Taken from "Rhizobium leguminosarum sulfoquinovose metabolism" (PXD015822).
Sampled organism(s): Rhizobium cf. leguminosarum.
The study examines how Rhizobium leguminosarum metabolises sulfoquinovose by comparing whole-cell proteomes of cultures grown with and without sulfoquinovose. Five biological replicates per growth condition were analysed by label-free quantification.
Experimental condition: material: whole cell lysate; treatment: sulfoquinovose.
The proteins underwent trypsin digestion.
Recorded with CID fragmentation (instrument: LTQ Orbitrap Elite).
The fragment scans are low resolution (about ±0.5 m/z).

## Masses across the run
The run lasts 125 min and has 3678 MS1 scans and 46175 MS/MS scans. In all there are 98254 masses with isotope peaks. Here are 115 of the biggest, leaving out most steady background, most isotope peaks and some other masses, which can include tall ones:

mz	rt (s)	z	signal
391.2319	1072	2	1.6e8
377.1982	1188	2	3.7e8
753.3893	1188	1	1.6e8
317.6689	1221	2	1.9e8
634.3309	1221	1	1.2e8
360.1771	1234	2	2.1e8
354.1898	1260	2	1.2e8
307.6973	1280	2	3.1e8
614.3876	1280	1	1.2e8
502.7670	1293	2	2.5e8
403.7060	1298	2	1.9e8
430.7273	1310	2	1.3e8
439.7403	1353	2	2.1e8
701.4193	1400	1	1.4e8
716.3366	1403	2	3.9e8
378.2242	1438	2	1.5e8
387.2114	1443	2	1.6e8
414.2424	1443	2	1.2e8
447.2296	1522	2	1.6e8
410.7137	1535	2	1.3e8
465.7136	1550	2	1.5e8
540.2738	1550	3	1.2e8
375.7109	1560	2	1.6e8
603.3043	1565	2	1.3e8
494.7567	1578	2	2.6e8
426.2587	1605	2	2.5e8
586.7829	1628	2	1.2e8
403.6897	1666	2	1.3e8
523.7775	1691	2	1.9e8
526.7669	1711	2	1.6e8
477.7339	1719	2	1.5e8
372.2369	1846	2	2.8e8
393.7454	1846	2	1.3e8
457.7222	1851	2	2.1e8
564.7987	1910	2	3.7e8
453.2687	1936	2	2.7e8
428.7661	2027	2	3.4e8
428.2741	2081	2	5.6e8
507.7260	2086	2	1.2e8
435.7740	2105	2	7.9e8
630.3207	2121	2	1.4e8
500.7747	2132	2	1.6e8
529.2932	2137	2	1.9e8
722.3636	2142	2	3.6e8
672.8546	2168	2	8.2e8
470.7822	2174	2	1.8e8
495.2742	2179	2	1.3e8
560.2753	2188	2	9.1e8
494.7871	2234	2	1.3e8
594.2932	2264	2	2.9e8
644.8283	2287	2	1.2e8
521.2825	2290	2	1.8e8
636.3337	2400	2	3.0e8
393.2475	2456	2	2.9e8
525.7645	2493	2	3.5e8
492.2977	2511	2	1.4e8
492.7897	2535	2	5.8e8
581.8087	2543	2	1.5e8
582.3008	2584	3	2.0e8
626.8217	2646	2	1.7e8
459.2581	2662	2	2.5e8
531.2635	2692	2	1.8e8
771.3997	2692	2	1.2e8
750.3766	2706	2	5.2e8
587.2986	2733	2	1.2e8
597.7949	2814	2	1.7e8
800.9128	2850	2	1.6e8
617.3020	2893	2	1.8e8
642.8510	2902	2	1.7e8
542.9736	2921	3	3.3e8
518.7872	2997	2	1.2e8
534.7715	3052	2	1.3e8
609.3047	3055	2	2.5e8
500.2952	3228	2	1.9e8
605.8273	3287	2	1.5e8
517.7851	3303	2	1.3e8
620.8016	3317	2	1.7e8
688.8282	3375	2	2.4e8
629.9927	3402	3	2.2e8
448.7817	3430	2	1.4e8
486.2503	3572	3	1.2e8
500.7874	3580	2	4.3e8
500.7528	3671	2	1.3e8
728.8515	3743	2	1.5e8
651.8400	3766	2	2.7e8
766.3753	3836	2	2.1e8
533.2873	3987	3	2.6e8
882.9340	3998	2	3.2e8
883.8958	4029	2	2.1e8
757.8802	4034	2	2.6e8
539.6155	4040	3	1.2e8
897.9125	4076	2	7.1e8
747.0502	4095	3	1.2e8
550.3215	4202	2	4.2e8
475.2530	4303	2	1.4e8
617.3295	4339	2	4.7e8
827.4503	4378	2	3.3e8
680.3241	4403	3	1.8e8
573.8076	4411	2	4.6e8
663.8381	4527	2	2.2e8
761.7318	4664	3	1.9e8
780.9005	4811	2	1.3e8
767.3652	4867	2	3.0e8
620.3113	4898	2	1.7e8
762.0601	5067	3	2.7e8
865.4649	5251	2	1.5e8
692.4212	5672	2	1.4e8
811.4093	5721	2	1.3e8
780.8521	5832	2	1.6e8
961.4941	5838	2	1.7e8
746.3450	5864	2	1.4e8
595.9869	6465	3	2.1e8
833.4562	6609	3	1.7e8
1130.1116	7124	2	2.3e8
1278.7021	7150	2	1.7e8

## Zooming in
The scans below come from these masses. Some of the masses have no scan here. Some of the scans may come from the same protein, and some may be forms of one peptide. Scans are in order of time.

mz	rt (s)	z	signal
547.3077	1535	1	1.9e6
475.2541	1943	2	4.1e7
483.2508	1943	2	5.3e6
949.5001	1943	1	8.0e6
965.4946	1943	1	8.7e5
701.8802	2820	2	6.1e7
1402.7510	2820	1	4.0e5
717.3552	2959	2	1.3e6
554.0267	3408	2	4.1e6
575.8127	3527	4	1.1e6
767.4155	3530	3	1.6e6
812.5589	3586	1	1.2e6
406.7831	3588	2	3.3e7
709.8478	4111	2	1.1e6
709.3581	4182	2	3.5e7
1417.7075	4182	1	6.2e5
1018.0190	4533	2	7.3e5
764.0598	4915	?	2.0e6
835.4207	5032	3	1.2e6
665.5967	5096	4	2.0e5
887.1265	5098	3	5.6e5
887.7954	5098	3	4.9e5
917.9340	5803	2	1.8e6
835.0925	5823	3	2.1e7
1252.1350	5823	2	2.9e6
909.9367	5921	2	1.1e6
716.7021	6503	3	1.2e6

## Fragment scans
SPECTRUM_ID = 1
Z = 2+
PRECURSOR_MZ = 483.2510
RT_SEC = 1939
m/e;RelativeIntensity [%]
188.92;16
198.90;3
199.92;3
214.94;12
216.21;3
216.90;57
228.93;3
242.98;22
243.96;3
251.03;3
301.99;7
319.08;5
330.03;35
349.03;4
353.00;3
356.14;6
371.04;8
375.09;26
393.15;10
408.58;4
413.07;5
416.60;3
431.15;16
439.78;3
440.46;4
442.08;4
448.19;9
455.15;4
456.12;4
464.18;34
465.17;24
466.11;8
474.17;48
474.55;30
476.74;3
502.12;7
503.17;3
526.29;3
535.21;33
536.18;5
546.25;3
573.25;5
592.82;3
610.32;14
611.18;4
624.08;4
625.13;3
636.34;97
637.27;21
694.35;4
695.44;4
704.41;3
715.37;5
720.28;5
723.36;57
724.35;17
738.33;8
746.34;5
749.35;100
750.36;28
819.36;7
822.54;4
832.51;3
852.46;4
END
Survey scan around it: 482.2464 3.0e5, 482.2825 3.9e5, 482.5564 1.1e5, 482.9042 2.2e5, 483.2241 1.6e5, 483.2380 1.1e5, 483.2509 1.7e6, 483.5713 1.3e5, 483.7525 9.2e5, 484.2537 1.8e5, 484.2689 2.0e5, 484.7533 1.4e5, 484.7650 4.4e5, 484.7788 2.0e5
Candidates, best first:
1. SEITAAM[+15.9949]VK (prob. 99%)
Protein: Elongation factor Ts (tsf, A0A7Y2W5A9, Rhizobium laguerreae)
Assignments:
188.92	a2
216.90	b2
330.03	b3
375.09	y3-H2O or y7^2+
393.15	y3
413.07	b4-H2O
431.15	b4
464.18	y4
474.17	p-H2O^2+
502.12	b5
503.17	b5 isotope
535.21	y5
536.18	y5 isotope
573.25	b6
636.34	y6
637.27	y6 isotope
720.28	b7
749.35	y7
750.36	y7 isotope
819.36	b8

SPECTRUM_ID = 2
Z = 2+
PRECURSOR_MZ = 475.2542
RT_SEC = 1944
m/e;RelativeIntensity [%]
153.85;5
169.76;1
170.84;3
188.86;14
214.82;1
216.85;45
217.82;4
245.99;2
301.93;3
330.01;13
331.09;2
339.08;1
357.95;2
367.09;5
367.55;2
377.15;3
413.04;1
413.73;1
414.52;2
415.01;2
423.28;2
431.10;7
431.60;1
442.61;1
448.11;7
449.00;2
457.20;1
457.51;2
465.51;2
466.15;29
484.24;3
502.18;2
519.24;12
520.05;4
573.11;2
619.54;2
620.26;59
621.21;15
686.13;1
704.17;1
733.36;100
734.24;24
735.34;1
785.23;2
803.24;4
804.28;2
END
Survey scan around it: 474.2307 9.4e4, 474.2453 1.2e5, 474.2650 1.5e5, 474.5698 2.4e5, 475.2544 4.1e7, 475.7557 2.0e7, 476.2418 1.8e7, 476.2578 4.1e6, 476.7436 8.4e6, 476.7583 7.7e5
Compared with scan 1, this peptide measures about 15.99 Da lighter. Shared peaks include scan 1's b2 and b3. Shifted by that mass: that scan's b8 to 803.24, y3 to 377.15, y4 to 448.11, y5 to 519.24, y6 to 620.26.
Candidates, best first:
1. SEITAAMVK (prob. 99%)
Protein: Elongation factor Ts (tsf, A0A7Y2W5A9, Rhizobium laguerreae)
Assignments:
188.86	a2
216.85	b2
330.01	b3
367.09	y7^2+
377.15	y3
448.11	y4
449.00	y4 isotope
466.15	p-H2O^2+
484.24	b5-H2O
519.24	y5
520.05	y5 isotope
620.26	y6
621.21	y6 isotope
733.36	y7
734.24	y7 isotope
785.23	b8-H2O
803.24	b8
804.28	b8 isotope

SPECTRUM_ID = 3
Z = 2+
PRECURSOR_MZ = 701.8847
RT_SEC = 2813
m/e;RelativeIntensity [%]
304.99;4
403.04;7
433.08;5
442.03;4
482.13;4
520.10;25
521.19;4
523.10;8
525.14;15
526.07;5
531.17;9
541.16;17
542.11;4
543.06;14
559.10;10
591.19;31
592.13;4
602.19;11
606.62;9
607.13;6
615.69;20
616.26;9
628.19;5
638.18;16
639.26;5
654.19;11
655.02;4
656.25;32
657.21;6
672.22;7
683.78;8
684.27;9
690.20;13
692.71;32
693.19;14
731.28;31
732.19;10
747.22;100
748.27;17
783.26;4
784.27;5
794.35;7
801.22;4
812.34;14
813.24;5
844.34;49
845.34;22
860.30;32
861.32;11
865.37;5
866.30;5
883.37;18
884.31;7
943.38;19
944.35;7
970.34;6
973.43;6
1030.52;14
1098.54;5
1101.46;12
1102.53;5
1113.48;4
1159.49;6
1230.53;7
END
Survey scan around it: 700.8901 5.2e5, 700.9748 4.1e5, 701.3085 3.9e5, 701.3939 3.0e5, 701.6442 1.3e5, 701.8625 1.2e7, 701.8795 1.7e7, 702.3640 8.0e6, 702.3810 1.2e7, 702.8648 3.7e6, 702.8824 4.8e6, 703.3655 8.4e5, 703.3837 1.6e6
Candidates, best first:
1. TAAEGLIGVASQGTK (prob. 90%)
Protein: Elongation factor Ts (tsf, A0A7Y2W5A9, Rhizobium laguerreae)
Assignments:
304.99	y3
433.08	y4
520.10	y5
521.19	y5 isotope
525.14	b6-H2O
543.06	b6
591.19	y6
592.13	y6 isotope
615.69	y13^2+
628.19	a7
638.18	b7-H2O
639.26	b7-H2O isotope
656.25	b7
657.21	b7 isotope
672.22	y7-H2O
690.20	y7
692.71	p-H2O^2+
747.22	y8
748.27	y8 isotope
784.27	a9
794.35	b9-H2O
812.34	b9
813.24	b9 isotope
860.30	y9
861.32	y9 isotope
865.37	b10-H2O
883.37	b10
884.31	b10 isotope
970.34	b11
973.43	y10
1030.52	y11
1098.54	b12
1159.49	y12
1230.53	y13

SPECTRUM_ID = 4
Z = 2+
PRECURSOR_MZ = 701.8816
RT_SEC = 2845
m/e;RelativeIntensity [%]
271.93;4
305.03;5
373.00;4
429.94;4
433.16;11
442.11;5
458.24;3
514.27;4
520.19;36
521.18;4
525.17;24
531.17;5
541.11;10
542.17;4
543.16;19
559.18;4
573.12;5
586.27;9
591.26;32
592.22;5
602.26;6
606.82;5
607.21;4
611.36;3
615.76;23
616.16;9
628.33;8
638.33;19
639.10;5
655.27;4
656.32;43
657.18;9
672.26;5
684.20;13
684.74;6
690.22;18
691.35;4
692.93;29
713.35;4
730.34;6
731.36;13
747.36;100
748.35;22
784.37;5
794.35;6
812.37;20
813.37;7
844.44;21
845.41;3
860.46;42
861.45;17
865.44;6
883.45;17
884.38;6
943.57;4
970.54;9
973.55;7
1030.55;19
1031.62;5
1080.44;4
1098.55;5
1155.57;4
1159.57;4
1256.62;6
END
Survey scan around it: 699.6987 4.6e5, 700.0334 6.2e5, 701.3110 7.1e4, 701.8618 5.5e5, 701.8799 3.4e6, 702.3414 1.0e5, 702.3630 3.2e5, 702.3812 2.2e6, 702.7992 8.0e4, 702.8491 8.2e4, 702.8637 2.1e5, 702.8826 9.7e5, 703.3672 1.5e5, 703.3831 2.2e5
Same precursor as scan 3. Recurring here: that scan's y6, y7, y8, y9, y10, y11, y12 and y13^2+.
Candidates, best first:
1. TAAEGLIGVASQGTK (prob. 99%)
Protein: Elongation factor Ts (tsf, A0A7Y2W5A9, Rhizobium laguerreae)
Assignments:
305.03	y3
373.00	b4
433.16	y4
520.19	y5
521.18	y5 isotope
525.17	b6-H2O
543.16	b6
591.26	y6
592.22	y6 isotope
615.76	y13^2+
628.33	a7
638.33	b7-H2O
656.32	b7
657.18	b7 isotope
672.26	y7-H2O
690.22	y7
691.35	y7 isotope
692.93	p-H2O^2+
713.35	b8
730.34	y8-NH3
747.36	y8
748.35	y8 isotope
784.37	a9
794.35	b9-H2O
812.37	b9
813.37	b9 isotope
860.46	y9
861.45	y9 isotope
865.44	b10-H2O
883.45	b10
884.38	b10 isotope
970.54	b11
973.55	y10
1030.55	y11
1031.62	y11 isotope
1080.44	b12-H2O
1098.55	b12
1155.57	b13
1159.57	y12
1256.62	b14

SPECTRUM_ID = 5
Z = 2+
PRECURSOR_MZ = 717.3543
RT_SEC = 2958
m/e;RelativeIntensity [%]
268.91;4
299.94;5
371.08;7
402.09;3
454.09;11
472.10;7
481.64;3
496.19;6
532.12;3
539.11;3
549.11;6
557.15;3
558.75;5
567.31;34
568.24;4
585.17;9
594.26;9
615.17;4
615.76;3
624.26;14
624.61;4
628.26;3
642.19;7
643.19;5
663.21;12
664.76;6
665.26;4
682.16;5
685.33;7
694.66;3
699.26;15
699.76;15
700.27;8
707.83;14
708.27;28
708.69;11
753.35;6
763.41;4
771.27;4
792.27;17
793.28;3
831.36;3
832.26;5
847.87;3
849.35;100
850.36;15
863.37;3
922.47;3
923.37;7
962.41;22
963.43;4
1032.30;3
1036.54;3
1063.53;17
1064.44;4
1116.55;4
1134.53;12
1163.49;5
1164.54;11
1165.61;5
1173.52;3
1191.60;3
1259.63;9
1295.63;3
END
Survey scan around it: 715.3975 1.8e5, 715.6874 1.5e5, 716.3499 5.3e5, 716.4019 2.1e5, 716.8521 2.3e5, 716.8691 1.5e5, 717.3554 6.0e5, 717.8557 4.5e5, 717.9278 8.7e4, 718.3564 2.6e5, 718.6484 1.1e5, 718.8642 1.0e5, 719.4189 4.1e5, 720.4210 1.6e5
Candidates, best first:
1. DAIATIGENM[+15.9949]NLR (prob. 99%)
Protein: Elongation factor Ts (tsf, A0A7Y2W5A9, Rhizobium laguerreae)
Assignments:
299.94	b3
371.08	b4
402.09	y3
454.09	b5-H2O
472.10	b5
481.64	y8^2+
549.11	y4
567.31	b6-H2O
568.24	b6-H2O isotope
585.17	b6
624.26	b7-H2O or y11^2+
642.19	b7
663.21	y5
708.27	p-H2O^2+
753.35	b8-H2O
771.27	b8
792.27	y6
793.28	y6 isotope
831.36	y7-H2O
832.26	y7-NH3
849.35	y7
850.36	y7 isotope
962.41	y8
963.43	y8 isotope
1032.30	b10
1063.53	y9
1064.44	y9 isotope
1116.55	y10-H2O
1134.53	y10
1259.63	b12

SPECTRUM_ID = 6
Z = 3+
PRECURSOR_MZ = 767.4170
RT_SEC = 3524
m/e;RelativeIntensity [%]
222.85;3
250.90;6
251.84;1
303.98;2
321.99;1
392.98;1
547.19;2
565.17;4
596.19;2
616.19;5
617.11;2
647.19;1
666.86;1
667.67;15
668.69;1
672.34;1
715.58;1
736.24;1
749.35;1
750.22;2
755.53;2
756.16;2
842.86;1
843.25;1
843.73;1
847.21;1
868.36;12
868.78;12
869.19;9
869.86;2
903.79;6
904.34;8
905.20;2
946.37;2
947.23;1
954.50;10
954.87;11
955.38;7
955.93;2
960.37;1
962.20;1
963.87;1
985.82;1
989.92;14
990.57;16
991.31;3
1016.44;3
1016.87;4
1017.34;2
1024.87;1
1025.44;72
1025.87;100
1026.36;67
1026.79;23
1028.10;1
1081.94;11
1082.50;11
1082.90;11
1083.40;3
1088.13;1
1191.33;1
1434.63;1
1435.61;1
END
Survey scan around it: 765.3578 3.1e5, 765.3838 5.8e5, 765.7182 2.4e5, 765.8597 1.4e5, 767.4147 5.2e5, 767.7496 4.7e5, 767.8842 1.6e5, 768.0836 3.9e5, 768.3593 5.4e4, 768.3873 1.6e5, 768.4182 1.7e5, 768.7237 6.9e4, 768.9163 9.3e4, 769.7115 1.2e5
Candidates, best first:
1. HIAATAPLAIRPEEVDAAVAER (prob. 99%)
Protein: Elongation factor Ts (tsf, A0A7Y2W5A9, Rhizobium laguerreae)
Assignments:
222.85	a2
250.90	b2
565.17	b6
616.19	y6
617.11	y6 isotope
868.78	y16^2+
904.34	y17^2+
954.50	y18^2+ or b19-H2O^2+
989.92	y19^2+ or b20-H2O^2+
1016.44	y20-H2O^2+
1025.87	y20^2+
1081.94	y21^2+

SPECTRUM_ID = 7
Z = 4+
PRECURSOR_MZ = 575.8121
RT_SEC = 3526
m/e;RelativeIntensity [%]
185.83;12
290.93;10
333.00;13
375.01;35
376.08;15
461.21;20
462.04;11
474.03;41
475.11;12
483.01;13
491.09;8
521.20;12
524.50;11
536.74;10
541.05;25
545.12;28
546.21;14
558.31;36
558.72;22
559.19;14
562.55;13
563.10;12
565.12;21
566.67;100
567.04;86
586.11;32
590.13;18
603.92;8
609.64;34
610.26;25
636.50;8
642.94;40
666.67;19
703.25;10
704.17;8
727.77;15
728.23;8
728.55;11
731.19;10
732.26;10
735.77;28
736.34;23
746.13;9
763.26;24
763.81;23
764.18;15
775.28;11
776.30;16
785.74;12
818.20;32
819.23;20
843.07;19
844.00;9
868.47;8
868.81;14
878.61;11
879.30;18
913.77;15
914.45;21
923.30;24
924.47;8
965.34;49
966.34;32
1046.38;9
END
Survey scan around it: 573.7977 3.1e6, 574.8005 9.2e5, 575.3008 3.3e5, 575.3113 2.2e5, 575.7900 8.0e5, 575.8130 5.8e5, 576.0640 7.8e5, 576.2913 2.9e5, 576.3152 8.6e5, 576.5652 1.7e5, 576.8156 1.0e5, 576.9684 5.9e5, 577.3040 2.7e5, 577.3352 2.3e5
Candidates, best first:
1. HIAATAPLAIRPEEVDAAVAER (prob. 99%)
Protein: Elongation factor Ts (tsf, A0A7Y2W5A9, Rhizobium laguerreae)
Assignments:
375.01	y3
474.03	y4
475.11	y4 isotope
491.09	b14^3+
545.12	y5
558.31	b11^2+
565.12	b6
586.11	b17^3+
609.64	b18^3+
642.94	b19^3+
727.77	y13^2+
731.19	y7
735.77	b14^2+
763.26	y14^2+
775.28	b8
843.07	b16^2+
868.47	y16^2+
878.61	b17^2+
913.77	b18^2+

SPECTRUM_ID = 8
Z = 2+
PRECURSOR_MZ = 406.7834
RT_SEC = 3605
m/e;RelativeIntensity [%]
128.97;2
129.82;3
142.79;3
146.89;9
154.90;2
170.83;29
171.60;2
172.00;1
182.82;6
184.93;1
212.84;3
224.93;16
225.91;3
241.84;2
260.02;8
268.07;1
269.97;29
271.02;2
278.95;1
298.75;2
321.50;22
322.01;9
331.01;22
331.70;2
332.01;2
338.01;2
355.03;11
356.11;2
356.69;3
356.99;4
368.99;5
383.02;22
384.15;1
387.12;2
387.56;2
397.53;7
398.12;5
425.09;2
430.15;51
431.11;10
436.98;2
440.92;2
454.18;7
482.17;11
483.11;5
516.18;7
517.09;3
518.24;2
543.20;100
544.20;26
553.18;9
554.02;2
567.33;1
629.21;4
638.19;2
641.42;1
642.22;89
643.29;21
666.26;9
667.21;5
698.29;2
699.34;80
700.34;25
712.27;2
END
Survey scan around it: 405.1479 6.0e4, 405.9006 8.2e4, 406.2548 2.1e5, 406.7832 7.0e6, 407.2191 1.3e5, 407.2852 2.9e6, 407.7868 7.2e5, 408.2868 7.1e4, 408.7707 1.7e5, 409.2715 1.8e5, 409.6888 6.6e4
Candidates, best first:
1. LGVLVALK (prob. 99%)
Protein: Elongation factor Ts (tsf, A0A7Y2W5A9, Rhizobium laguerreae)
Assignments:
129.82	y1-NH3
146.89	y1
170.83	b2
260.02	y2
269.97	b3
321.50	y6^2+
331.01	y3
383.02	b4
384.15	b4 isotope
430.15	y4
431.11	y4 isotope
454.18	a5
482.17	b5
543.20	y5
544.20	y5 isotope
553.18	b6
554.02	b6 isotope
642.22	y6
643.29	y6 isotope
666.26	b7
667.21	b7 isotope
699.34	y7
700.34	y7 isotope

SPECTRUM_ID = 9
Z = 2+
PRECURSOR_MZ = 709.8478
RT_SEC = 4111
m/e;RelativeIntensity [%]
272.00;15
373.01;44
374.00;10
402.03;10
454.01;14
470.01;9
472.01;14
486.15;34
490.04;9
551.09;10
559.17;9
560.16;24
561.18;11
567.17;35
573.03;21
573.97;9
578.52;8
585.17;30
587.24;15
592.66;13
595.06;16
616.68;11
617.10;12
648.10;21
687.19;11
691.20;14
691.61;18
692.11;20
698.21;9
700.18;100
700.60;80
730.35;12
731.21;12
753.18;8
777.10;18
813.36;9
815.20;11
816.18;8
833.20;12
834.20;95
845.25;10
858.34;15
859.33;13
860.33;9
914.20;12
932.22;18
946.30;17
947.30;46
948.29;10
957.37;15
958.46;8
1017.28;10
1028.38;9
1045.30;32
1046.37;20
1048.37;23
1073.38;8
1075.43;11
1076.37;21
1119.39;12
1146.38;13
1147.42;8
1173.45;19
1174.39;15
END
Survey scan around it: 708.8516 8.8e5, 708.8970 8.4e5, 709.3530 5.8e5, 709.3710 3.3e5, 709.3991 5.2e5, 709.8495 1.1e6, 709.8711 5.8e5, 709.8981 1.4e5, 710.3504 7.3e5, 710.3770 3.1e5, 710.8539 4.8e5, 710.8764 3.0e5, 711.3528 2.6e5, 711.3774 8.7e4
Compared with scan 5, the neutral mass is about 15.01 Da lighter. The peaks in common include that scan's b5, b6 and y3. Moved by the same mass: that scan's b10 to 1017.28, y5 to 648.10, y6 to 777.10, y7 to 834.20, y8 to 947.30.
Candidates, best first:
1. DAIATIGEN[+0.9840]MNLR (prob. 90%)
Protein: Elongation factor Ts (tsf, A0A7Y2W5A9, Rhizobium laguerreae)
Assignments:
272.00	a3
402.03	y3
454.01	b5-H2O
472.01	b5
560.16	y10^2+
567.17	b6-H2O
585.17	b6
616.68	y11^2+
648.10	y5
700.60	p-H2O^2+
753.18	b8-H2O
777.10	y6
834.20	y7
947.30	y8
948.29	y8 isotope
1017.28	b10
1048.37	y9
1119.39	y10

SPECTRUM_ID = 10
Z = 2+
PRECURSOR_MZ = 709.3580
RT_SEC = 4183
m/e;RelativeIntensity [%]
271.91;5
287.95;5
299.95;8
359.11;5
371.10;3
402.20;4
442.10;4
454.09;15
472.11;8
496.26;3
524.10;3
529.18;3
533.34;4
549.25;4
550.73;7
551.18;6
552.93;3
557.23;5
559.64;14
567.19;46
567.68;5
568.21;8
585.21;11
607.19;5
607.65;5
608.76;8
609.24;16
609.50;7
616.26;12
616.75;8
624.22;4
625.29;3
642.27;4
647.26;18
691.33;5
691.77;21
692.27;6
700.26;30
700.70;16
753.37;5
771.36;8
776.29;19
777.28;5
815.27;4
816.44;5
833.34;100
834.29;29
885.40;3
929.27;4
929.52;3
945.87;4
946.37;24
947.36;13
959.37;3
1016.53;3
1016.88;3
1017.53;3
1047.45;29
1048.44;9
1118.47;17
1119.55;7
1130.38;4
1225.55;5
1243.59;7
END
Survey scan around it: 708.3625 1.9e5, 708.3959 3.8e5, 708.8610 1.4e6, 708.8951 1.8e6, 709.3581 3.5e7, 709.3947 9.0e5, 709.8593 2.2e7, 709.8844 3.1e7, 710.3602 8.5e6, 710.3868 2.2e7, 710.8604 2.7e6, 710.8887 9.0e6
Against scan 9, the neutral mass is about 0.98 Da lighter. Recurring here: that scan's b5, b6, y3 and y11^2+.
Candidates, best first:
1. DAIATIGENMNLR (prob. 99%)
Protein: Elongation factor Ts (tsf, A0A7Y2W5A9, Rhizobium laguerreae)
Assignments:
299.95	b3
371.10	b4
402.20	y3
454.09	b5-H2O
472.11	b5
533.34	y4
557.23	a6
559.64	y10^2+
567.19	b6-H2O
585.21	b6
616.26	y11^2+
624.22	b7-H2O
642.27	b7
647.26	y5
700.26	p-H2O^2+
753.37	b8-H2O
771.36	b8
776.29	y6
777.28	y6 isotope
815.27	y7-H2O
833.34	y7
834.29	y7 isotope
885.40	b9
929.27	y8-NH3
946.37	y8
947.36	y8 isotope
1016.53	b10
1047.45	y9
1048.44	y9 isotope
1118.47	y10
1119.55	y10 isotope
1130.38	b11
1225.55	b12-H2O
1243.59	b12

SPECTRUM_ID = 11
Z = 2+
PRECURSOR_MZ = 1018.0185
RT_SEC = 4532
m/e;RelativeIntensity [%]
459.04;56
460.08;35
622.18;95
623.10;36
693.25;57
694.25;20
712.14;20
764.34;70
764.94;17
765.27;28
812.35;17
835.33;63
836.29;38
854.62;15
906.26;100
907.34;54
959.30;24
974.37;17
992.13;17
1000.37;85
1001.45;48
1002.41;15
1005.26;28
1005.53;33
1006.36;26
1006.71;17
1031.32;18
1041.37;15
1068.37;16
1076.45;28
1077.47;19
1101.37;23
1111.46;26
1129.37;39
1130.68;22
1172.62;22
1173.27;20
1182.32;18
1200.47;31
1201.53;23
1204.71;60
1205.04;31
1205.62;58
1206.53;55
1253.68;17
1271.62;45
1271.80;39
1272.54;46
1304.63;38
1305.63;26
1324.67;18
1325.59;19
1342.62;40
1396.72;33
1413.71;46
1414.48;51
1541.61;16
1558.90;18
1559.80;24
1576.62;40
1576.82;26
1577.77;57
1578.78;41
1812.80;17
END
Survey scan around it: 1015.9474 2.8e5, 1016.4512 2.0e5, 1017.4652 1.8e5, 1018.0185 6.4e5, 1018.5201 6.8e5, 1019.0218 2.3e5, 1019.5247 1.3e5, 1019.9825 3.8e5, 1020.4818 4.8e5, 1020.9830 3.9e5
Candidates, best first:
1. VAVSTDGTVEAVAAAAYPASGK (prob. 99%)
Protein: Elongation factor Ts (tsf, A0A7Y2W5A9, Rhizobium laguerreae)
Assignments:
459.04	y5
622.18	y6
623.10	y6 isotope
693.25	y7
694.25	y7 isotope
764.34	y8
812.35	b9-H2O
835.33	y9
836.29	y9 isotope
906.26	y10
907.34	y10 isotope
959.30	b10
1005.53	y11
1006.36	y11 isotope
1076.45	y12
1077.47	y12 isotope
1111.46	b12-H2O
1129.37	b12
1172.62	a13
1200.47	b13
1201.53	b13 isotope
1253.68	b14-H2O
1271.62	b14
1304.63	y14
1305.63	y14 isotope
1324.67	b15-H2O
1342.62	b15
1413.71	b16
1558.90	b17-H2O
1559.80	y17-H2O
1576.62	b17
1577.77	y17
1578.78	y17 isotope

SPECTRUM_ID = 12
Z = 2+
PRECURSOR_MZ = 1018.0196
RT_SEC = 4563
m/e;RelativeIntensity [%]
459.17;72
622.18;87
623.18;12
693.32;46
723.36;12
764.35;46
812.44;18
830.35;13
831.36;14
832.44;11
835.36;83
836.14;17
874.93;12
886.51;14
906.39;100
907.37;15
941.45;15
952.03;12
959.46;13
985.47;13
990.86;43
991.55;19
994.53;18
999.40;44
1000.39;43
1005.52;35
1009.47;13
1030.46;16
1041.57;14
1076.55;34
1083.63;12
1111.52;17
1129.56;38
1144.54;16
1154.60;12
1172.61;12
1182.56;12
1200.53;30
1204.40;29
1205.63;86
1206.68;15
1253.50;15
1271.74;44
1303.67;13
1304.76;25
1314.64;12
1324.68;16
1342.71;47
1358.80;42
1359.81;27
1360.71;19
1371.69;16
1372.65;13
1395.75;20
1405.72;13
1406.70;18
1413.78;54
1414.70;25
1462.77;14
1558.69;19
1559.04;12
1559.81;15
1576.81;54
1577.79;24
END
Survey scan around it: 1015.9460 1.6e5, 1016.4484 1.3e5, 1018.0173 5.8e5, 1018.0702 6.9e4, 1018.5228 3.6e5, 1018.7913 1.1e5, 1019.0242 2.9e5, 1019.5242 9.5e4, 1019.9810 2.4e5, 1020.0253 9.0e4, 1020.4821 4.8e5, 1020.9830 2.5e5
Same precursor as scan 11. Shared peaks include that scan's y7, y8, y9, y10, y11, y12, y14 and y17.
Candidates, best first:
1. VAVSTDGTVEAVAAAAYPASGK (prob. 99%)
Protein: Elongation factor Ts (tsf, A0A7Y2W5A9, Rhizobium laguerreae)
Assignments:
459.17	y5
622.18	y6
623.18	y6 isotope
693.32	y7
764.35	y8
812.44	b9-H2O
830.35	b9
835.36	y9
906.39	y10
907.37	y10 isotope
941.45	b10-H2O
959.46	b10
1005.52	y11
1030.46	b11
1076.55	y12
1111.52	b12-H2O
1129.56	b12
1172.61	a13
1182.56	b13-H2O
1200.53	b13
1205.63	y13
1206.68	y13 isotope
1271.74	b14
1304.76	y14
1314.64	a15
1324.68	b15-H2O
1342.71	b15
1395.75	b16-H2O
1405.72	y15
1413.78	b16
1414.70	b16 isotope
1462.77	y16
1558.69	b17-H2O
1576.81	b17
1577.79	y17

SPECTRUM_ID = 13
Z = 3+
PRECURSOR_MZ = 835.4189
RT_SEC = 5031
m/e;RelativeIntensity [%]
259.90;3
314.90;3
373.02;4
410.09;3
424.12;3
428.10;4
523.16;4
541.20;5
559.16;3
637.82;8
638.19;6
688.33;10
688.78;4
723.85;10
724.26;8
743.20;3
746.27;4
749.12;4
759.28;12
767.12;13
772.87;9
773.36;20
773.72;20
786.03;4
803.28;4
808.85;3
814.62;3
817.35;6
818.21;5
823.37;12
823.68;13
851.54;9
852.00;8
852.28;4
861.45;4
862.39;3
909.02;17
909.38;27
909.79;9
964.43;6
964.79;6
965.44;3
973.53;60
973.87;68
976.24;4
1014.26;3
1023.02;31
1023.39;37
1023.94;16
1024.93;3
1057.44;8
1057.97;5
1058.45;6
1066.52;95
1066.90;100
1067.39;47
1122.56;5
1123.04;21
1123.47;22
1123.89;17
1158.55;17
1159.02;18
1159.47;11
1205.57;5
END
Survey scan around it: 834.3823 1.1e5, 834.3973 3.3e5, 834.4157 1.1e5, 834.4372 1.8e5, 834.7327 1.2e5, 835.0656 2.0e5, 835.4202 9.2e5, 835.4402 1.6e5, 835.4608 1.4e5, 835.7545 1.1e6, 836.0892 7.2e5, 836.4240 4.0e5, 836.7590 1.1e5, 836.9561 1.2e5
Candidates, best first:
1. STALSVEDGVVATYIHN[+0.9840]AVSDGLGK (prob. 95%)
Protein: Elongation factor Ts (tsf, A0A7Y2W5A9, Rhizobium laguerreae)
Assignments:
637.82	y12^2+
688.33	b7 or y13^2+
723.85	y14^2+
746.27	y8
772.87	y23^3+
773.36	y15^2+
803.28	b8
823.37	y16^2+
851.54	y17^2+
861.45	y9
909.38	y18^2+
973.87	y19^2+
1023.39	y20^2+
1066.90	y21^2+
1123.47	y22^2+
1159.02	y23^2+

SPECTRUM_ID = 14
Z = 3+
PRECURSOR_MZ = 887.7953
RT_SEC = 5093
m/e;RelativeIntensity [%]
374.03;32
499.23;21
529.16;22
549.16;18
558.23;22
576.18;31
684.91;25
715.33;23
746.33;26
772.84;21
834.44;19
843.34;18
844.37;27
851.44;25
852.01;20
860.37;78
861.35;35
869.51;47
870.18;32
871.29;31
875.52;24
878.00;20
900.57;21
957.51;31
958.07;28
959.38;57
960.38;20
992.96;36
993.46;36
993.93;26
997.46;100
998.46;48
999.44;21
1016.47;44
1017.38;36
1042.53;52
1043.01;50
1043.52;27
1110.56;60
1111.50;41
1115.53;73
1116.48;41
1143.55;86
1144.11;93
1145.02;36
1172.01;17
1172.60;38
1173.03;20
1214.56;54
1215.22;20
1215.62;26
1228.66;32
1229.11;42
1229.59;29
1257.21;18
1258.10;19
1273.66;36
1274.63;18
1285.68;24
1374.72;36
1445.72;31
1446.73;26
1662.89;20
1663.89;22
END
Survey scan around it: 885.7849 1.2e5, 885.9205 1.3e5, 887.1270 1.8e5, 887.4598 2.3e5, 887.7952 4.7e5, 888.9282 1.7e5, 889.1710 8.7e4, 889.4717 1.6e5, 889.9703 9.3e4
Candidates, best first:
1. RSTALSVEDGVVATYIHNAVSDGLGK isolated at M+2 (prob. 99%)
Protein: Elongation factor Ts (tsf, A0A7Y2W5A9, Rhizobium laguerreae)
Assignments:
374.03	y4 or y8^2+
499.23	y10^2+
529.16	b5
558.23	y6-H2O or b11^2+
576.18	y6
684.91	b14-H2O^2+
715.33	b7
746.33	y8
772.84	y15^2+
843.34	y9-NH3
844.37	b8
851.44	y17^2+
860.37	y9
861.35	y9 isotope
900.57	b17^2+
957.51	b18^2+
959.38	b9
960.38	b9 isotope
993.46	b19^2+
997.46	y10
998.46	y10 isotope
1016.47	b10
1042.53	b20^2+
1110.56	y11
1111.50	y11 isotope
1115.53	b11
1116.48	b11 isotope
1143.55	b22^2+
1172.01	b23^2+
1214.56	b12
1229.11	b24^2+
1257.21	b25^2+
1273.66	y12
1274.63	y12 isotope
1285.68	b13
1374.72	y13
1445.72	y14
1446.73	y14 isotope
1662.89	b16
1663.89	b16 isotope

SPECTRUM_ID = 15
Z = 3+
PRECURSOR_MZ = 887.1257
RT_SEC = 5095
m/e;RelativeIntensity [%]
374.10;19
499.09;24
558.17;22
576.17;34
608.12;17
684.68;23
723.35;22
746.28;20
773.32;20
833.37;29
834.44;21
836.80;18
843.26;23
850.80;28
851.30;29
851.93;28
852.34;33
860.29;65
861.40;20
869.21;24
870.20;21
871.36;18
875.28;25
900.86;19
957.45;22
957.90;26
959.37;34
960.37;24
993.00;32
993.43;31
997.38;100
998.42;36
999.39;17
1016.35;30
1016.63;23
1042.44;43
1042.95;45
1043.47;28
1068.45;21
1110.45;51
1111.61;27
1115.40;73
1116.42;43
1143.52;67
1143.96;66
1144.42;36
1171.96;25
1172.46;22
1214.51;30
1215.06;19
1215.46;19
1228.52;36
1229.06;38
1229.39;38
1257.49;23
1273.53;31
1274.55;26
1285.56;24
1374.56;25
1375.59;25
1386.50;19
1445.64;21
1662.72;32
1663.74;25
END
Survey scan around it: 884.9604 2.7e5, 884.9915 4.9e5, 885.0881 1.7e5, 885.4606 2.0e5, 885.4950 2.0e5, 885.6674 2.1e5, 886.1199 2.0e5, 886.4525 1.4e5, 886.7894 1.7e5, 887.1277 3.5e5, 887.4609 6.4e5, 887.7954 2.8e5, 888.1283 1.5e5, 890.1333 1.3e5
Against scan 13, the neutral mass is about 155.12 Da heavier. Recurring here: scan 13's y8, y14^2+, y15^2+ and y17^2+.
Candidates, best first:
1. RSTALSVEDGVVATYIHNAVSDGLGK (prob. 99%)
Protein: Elongation factor Ts (tsf, A0A7Y2W5A9, Rhizobium laguerreae)
Assignments:
374.10	y4
499.09	y10^2+
558.17	y6-H2O or b11^2+
576.17	y6
723.35	y14^2+
746.28	y8
773.32	y15^2+
843.26	y9-NH3
851.30	y17^2+
860.29	y9
861.40	y9 isotope
900.86	b17^2+
957.90	b18^2+
959.37	b9
960.37	b9 isotope
993.00	b19^2+
997.38	y10
998.42	y10 isotope
1016.35	b10
1042.95	b20^2+
1110.45	y11
1111.61	y11 isotope
1115.40	b11
1116.42	b11 isotope
1143.52	b22^2+
1171.96	b23^2+
1214.51	b12
1229.06	b24^2+
1257.49	b25^2+
1273.53	y12
1274.55	y12 isotope
1285.56	b13
1374.56	y13
1375.59	y13 isotope
1386.50	b14
1445.64	y14
1662.72	b16
1663.74	b16 isotope

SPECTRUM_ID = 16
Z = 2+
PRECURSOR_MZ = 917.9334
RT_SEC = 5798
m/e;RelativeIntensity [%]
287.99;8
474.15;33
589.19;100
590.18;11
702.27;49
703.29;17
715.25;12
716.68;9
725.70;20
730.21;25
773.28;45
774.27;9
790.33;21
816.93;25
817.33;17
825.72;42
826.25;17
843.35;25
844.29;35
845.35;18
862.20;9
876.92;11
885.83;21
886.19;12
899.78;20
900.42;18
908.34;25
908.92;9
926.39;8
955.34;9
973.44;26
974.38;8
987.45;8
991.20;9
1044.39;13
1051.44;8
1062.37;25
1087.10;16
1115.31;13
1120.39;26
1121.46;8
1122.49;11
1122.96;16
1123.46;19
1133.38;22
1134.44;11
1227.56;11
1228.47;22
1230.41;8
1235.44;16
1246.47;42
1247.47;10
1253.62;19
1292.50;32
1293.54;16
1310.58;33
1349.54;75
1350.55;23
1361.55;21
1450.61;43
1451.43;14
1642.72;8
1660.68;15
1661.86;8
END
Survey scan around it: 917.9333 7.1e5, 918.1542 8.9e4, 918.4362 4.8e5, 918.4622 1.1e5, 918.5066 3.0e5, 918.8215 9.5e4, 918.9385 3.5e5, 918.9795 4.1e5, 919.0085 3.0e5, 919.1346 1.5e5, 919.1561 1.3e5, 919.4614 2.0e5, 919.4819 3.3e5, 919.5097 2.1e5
Candidates, best first:
1. ALAETGGDM[+15.9949]EAAIDWLR (prob. 99%)
Protein: Elongation factor Ts (tsf, A0A7Y2W5A9, Rhizobium laguerreae)
Assignments:
287.99	y2
474.15	y3
589.19	y4
590.18	y4 isotope
702.27	y5
703.29	y5 isotope
715.25	b8
725.70	y13^2+
773.28	y6
774.27	y6 isotope
790.33	y14^2+
816.93	y15-H2O^2+
825.72	y15^2+
844.29	y7
845.35	y7 isotope
862.20	b9
908.92	p-H2O^2+
973.44	y8
974.38	y8 isotope
991.20	b10
1044.39	b11-H2O
1062.37	b11
1115.31	b12-H2O
1120.39	y9
1121.46	y9 isotope
1133.38	b12
1134.44	b12 isotope
1228.47	b13-H2O
1235.44	y10
1246.47	b13
1247.47	b13 isotope
1292.50	y11
1293.54	y11 isotope
1349.54	y12
1350.55	y12 isotope
1361.55	b14
1450.61	y13
1451.43	y13 isotope
1642.72	b16-H2O
1660.68	b16
1661.86	b16 isotope

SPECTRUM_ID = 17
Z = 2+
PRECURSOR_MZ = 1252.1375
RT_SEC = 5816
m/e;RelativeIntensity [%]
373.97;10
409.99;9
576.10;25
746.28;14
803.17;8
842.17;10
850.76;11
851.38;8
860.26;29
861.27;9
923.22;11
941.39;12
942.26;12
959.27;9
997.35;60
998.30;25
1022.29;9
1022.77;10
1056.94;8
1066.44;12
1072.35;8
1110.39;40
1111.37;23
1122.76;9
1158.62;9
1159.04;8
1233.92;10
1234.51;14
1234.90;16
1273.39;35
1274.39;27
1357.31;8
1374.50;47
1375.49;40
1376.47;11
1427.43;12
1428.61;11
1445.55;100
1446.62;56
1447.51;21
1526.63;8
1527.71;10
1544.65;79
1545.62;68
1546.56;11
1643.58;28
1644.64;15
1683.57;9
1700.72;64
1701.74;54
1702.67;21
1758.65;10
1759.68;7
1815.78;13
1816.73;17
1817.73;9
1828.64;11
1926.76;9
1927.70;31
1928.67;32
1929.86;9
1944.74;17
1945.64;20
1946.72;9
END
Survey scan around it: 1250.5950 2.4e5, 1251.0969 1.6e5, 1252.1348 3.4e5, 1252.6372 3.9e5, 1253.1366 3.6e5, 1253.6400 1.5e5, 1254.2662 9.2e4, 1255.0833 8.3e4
Compared with scan 15, this peptide measures about 156.09 Da lighter. Recurring here: that scan's y4, y6, y8, y10, y11, y12, y13 and y14. Shifted by that mass: that scan's b9 to 803.17 (b8 here), b11 to 959.27 (b10 here).
Candidates, best first:
1. STALSVEDGVVATYIHNAVSDGLGK (prob. 99%)
Protein: Elongation factor Ts (tsf, A0A7Y2W5A9, Rhizobium laguerreae)
Assignments:
373.97	y4
576.10	y6
746.28	y8
803.17	b8
842.17	b9-H2O
850.76	y17^2+
860.26	y9 or b9
941.39	b10-H2O
942.26	b10-NH3
959.27	b10
997.35	y10
998.30	y10 isotope
1022.29	y20^2+
1110.39	y11
1273.39	y12
1274.39	y12 isotope
1357.31	y13-NH3
1374.50	y13
1375.49	y13 isotope
1445.55	y14
1446.62	y14 isotope
1526.63	y15-H2O
1544.65	y15
1545.62	y15 isotope
1643.58	b16 or y16
1700.72	y17
1701.74	y17 isotope
1815.78	y18
1816.73	y18 isotope
1828.64	b18
1926.76	y19-H2O
1927.70	b19
1928.67	b19 isotope
1944.74	y19
1945.64	y19 isotope

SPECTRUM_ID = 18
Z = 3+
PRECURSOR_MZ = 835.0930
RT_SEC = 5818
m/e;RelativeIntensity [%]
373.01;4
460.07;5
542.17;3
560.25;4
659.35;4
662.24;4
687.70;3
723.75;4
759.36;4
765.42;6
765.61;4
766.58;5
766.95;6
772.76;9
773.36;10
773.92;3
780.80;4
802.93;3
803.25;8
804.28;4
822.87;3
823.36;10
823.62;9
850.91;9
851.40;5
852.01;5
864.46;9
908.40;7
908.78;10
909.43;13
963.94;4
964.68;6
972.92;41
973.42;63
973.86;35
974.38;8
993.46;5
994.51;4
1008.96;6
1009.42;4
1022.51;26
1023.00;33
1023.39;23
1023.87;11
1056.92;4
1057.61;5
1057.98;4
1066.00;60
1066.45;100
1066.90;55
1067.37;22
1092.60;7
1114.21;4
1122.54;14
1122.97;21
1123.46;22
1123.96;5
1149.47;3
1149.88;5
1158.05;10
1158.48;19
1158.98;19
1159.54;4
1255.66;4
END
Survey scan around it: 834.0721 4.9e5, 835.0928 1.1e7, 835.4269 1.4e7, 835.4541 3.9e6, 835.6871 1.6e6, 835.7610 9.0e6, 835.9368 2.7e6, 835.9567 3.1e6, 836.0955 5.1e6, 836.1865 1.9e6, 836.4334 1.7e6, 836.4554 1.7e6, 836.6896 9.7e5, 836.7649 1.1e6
Against scan 13, the neutral mass is about 0.98 Da lighter. The peaks in common include scan 13's b8, y15^2+, y19^2+, y20^2+, y21^2+ and y22^2+.
Candidates, best first:
1. STALSVEDGVVATYIHNAVSDGLGK (prob. 99%)
Protein: Elongation factor Ts (tsf, A0A7Y2W5A9, Rhizobium laguerreae)
Assignments:
773.36	y15^2+
803.25	b8
804.28	b8 isotope
850.91	y17^2+
908.78	y18^2+
973.42	y19^2+
1023.00	y20^2+
1066.45	y21^2+
1092.60	y11-H2O
1122.97	y22^2+
1158.48	y23^2+

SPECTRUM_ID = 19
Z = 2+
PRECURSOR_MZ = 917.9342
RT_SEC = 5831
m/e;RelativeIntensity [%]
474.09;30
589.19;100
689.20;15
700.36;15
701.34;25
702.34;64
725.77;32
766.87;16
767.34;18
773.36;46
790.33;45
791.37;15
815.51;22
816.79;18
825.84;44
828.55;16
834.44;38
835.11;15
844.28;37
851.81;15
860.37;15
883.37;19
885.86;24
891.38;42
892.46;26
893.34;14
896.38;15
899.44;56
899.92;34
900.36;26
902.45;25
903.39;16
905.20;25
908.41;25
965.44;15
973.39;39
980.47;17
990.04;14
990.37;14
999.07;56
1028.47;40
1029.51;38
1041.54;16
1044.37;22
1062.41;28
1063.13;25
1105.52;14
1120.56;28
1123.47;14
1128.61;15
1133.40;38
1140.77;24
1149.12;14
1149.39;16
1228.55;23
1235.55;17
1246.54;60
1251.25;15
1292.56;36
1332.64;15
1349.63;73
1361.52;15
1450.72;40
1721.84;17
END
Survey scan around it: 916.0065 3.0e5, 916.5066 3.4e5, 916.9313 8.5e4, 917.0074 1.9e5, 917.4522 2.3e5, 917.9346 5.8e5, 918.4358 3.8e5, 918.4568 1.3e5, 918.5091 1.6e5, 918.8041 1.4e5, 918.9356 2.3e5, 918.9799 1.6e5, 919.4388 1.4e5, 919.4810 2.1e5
Same precursor as scan 16. The peaks in common include scan 16's y9, y10, y11, y12, y13, y13^2+, y14^2+ and y15^2+.
Candidates, best first:
1. ALAETGGDM[+15.9949]EAAIDWLR (prob. 99%)
Protein: Elongation factor Ts (tsf, A0A7Y2W5A9, Rhizobium laguerreae)
Assignments:
474.09	y3
589.19	y4
702.34	y5
725.77	y13^2+
773.36	y6
790.33	y14^2+
825.84	y15^2+
844.28	y7
973.39	y8
1044.37	b11-H2O
1062.41	b11
1120.56	y9
1133.40	b12
1228.55	b13-H2O
1235.55	y10
1246.54	b13
1292.56	y11
1349.63	y12
1361.52	b14
1450.72	y13

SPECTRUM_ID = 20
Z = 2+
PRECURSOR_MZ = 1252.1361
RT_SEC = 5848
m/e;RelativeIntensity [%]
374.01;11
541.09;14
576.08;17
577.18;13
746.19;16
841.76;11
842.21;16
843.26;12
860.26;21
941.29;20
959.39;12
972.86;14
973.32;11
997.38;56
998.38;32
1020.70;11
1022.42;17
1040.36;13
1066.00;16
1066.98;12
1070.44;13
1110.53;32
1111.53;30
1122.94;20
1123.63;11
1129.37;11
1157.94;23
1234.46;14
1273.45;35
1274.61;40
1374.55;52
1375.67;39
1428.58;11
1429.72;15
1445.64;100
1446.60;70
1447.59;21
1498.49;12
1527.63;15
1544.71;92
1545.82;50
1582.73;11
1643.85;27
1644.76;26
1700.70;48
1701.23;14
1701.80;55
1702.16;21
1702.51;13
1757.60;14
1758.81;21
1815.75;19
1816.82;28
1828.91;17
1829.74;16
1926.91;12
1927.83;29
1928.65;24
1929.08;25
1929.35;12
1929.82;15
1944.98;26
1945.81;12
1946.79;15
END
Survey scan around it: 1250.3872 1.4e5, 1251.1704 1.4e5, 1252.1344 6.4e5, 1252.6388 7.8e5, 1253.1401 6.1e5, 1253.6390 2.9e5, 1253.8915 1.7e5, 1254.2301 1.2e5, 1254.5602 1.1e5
Same precursor as scan 17. The peaks in common include that scan's y12, y13, y14, y15, y17, y18, y19 and y20^2+.
Candidates, best first:
1. STALSVEDGVVATYIHNAVSDGLGK (prob. 99%)
Protein: Elongation factor Ts (tsf, A0A7Y2W5A9, Rhizobium laguerreae)
Assignments:
374.01	y4
541.09	b6-H2O
576.08	y6
746.19	y8
860.26	b9 or y9
941.29	b10-H2O
959.39	b10
972.86	y19^2+
997.38	y10
998.38	y10 isotope
1022.42	y20^2+
1040.36	b11-H2O
1066.00	y21^2+
1110.53	y11
1129.37	b12
1157.94	y23^2+
1273.45	y12
1374.55	y13
1375.67	y13 isotope
1428.58	y14-NH3
1445.64	y14
1446.60	y14 isotope
1527.63	y15-NH3
1544.71	y15
1545.82	y15 isotope
1643.85	y16 or b16
1700.70	y17
1757.60	b17
1815.75	y18
1828.91	b18
1829.74	b18 isotope
1926.91	y19-H2O
1927.83	b19
1928.65	b19 isotope
1944.98	y19
1945.81	y19 isotope

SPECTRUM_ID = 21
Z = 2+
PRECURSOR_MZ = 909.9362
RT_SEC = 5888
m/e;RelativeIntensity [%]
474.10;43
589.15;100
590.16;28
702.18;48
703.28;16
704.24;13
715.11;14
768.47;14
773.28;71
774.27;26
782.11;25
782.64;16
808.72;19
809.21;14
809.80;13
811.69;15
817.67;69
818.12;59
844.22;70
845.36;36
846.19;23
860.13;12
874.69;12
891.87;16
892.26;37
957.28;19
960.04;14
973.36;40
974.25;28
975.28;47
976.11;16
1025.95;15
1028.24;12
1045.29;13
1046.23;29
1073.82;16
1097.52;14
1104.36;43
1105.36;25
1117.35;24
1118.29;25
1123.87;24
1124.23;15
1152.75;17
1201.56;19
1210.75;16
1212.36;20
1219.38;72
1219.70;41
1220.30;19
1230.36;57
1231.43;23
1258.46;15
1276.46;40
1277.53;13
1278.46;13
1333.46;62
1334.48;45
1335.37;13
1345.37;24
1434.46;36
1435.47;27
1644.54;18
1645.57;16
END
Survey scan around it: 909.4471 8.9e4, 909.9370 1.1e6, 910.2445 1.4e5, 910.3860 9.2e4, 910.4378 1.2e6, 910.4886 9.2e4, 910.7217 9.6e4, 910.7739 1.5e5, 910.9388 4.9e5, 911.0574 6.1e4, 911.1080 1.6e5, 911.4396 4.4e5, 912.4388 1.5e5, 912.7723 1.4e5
Compared with scan 16, this peptide measures about 15.99 Da lighter. Shared peaks include scan 16's b8, y3, y4, y5, y6, y7 and y8. Moved by the same mass: that scan's b10 to 975.28, b11 to 1046.23, b12 to 1117.35, b13 to 1230.36, b14 to 1345.37.
Candidates, best first:
1. ALAETGGDMEAAIDWLR (prob. 99%)
Protein: Elongation factor Ts (tsf, A0A7Y2W5A9, Rhizobium laguerreae)
Assignments:
474.10	y3
589.15	y4
590.16	y4 isotope
702.18	y5
703.28	y5 isotope
715.11	b8
773.28	y6
774.27	y6 isotope
782.11	y14^2+
817.67	y15^2+
844.22	y7
845.36	y7 isotope
957.28	b10-H2O
973.36	y8
974.25	y8 isotope
975.28	b10
976.11	b10 isotope
1028.24	b11-H2O
1046.23	b11
1104.36	y9
1105.36	y9 isotope
1117.35	b12
1212.36	b13-H2O
1219.38	y10
1230.36	b13
1231.43	b13 isotope
1258.46	y11-H2O
1276.46	y11
1277.53	y11 isotope
1333.46	y12
1334.48	y12 isotope
1345.37	b14
1434.46	y13
1435.47	y13 isotope
1644.54	b16
1645.57	b16 isotope

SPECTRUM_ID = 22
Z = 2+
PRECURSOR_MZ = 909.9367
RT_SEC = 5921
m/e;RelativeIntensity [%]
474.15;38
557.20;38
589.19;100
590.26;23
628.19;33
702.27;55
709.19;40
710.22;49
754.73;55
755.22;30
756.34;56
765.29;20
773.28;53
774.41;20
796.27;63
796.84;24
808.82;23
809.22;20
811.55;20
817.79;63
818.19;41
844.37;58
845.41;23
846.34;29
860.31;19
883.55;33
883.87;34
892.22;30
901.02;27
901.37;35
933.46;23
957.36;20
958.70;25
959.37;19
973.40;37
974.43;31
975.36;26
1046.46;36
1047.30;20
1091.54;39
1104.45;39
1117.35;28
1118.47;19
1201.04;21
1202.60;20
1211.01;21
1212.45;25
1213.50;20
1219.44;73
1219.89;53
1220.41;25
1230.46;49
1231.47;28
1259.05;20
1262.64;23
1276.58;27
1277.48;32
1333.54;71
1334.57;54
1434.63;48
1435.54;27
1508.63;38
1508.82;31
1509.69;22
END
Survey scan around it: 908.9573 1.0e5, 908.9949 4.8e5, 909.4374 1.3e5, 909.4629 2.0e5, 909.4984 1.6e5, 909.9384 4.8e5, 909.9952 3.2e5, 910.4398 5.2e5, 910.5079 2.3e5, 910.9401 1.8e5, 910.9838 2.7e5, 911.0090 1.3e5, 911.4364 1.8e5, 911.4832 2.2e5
Same precursor as scan 21. The peaks in common include scan 21's y7, y8, y9, y10, y11, y12, y13 and y15^2+.
Candidates, best first:
1. ALAETGGDMEAAIDWLR (prob. 99%)
Protein: Elongation factor Ts (tsf, A0A7Y2W5A9, Rhizobium laguerreae)
Assignments:
474.15	y3
589.19	y4
590.26	y4 isotope
702.27	y5
773.28	y6
774.41	y6 isotope
808.82	y15-H2O^2+
817.79	y15^2+
844.37	y7
845.41	y7 isotope
846.34	b9
901.02	p-H2O^2+
957.36	b10-H2O
973.40	y8
975.36	b10
1046.46	b11
1047.30	b11 isotope
1104.45	y9
1117.35	b12
1118.47	b12 isotope
1212.45	b13-H2O
1213.50	b13-H2O isotope
1219.44	y10
1230.46	b13
1231.47	b13 isotope
1276.58	y11
1333.54	y12
1334.57	y12 isotope
1434.63	y13
1435.54	y13 isotope

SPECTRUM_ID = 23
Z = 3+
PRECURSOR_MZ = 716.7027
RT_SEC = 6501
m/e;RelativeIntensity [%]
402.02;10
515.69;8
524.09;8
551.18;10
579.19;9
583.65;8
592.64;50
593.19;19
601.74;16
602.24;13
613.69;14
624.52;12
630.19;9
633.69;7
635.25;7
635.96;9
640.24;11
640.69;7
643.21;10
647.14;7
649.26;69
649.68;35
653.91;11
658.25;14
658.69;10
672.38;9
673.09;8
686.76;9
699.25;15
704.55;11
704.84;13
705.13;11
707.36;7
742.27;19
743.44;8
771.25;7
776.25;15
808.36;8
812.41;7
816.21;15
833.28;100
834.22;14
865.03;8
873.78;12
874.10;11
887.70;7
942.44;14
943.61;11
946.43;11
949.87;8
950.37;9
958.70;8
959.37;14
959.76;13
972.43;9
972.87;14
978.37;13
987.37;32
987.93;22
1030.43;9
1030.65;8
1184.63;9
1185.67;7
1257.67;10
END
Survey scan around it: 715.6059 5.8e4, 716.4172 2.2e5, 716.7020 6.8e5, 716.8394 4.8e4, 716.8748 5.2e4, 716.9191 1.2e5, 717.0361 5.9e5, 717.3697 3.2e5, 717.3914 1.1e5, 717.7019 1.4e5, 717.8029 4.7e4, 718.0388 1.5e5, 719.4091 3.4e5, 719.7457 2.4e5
Relative to scan 10, the neutral mass is about 730.38 Da heavier. Shared peaks include scan 10's y5, y6, y7 and y8. Shifted by that mass: scan 10's b3 to 1030.65 (b10 here).
Candidates, best first:
1. SVSDTIKDAIATIGENMNLR (prob. 90%)
Protein: Elongation factor Ts (tsf, A0A7Y2W5A9, Rhizobium laguerreae)
Assignments:
515.69	b10^2+
601.74	b12^2+
647.14	y5
649.68	b13-H2O^2+
658.25	b13^2+
686.76	b14^2+
776.25	y6
808.36	b16^2+
833.28	y7
834.22	y7 isotope
865.03	b17-H2O^2+
874.10	b17^2+
946.43	y8
987.37	b19^2+
1030.65	b10
1184.63	b12-H2O
1185.67	b12-H2O isotope

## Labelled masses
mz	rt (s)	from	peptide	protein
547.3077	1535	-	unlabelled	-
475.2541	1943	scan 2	SEITAAMVK	tsf
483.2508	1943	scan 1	SEITAAM[+15.9949]VK	tsf
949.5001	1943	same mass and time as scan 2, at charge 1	SEITAAMVK	tsf
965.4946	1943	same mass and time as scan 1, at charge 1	SEITAAM[+15.9949]VK	tsf
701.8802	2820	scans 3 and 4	TAAEGLIGVASQGTK	tsf
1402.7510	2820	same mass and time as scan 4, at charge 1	TAAEGLIGVASQGTK	tsf
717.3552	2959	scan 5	DAIATIGENM[+15.9949]NLR	tsf
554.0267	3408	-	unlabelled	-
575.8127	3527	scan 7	HIAATAPLAIRPEEVDAAVAER	tsf
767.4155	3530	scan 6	HIAATAPLAIRPEEVDAAVAER	tsf
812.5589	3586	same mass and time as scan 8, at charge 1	LGVLVALK	tsf
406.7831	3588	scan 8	LGVLVALK	tsf
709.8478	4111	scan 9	DAIATIGEN[+0.9840]MNLR	tsf
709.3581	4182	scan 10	DAIATIGENMNLR	tsf
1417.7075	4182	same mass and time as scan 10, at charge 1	DAIATIGENMNLR	tsf
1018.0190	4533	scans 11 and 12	VAVSTDGTVEAVAAAAYPASGK	tsf
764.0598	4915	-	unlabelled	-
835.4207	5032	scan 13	STALSVEDGVVATYIHN[+0.9840]AVSDGLGK	tsf
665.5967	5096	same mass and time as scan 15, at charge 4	RSTALSVEDGVVATYIHNAVSDGLGK	tsf
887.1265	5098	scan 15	RSTALSVEDGVVATYIHNAVSDGLGK	tsf
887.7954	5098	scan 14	RSTALSVEDGVVATYIHNAVSDGLGK isolated at M+2	tsf
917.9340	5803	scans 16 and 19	ALAETGGDM[+15.9949]EAAIDWLR	tsf
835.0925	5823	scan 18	STALSVEDGVVATYIHNAVSDGLGK	tsf
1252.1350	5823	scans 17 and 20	STALSVEDGVVATYIHNAVSDGLGK	tsf
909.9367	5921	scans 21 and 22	ALAETGGDMEAAIDWLR	tsf
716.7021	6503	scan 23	SVSDTIKDAIATIGENMNLR	tsf

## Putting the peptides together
- Scans 1, 2, 3, 4, 5, 6, 7, 8, 9, 10, 11, 12, 13, 14, 15, 16, 17, 18, 19, 20, 21, 22 and 23: 10 peptides of Elongation factor Ts (tsf, A0A7Y2W5A9, Rhizobium laguerreae). These scans cover residues 2-10, 26-42, 56-70, 99-174 and 192-213 of its 308 residues.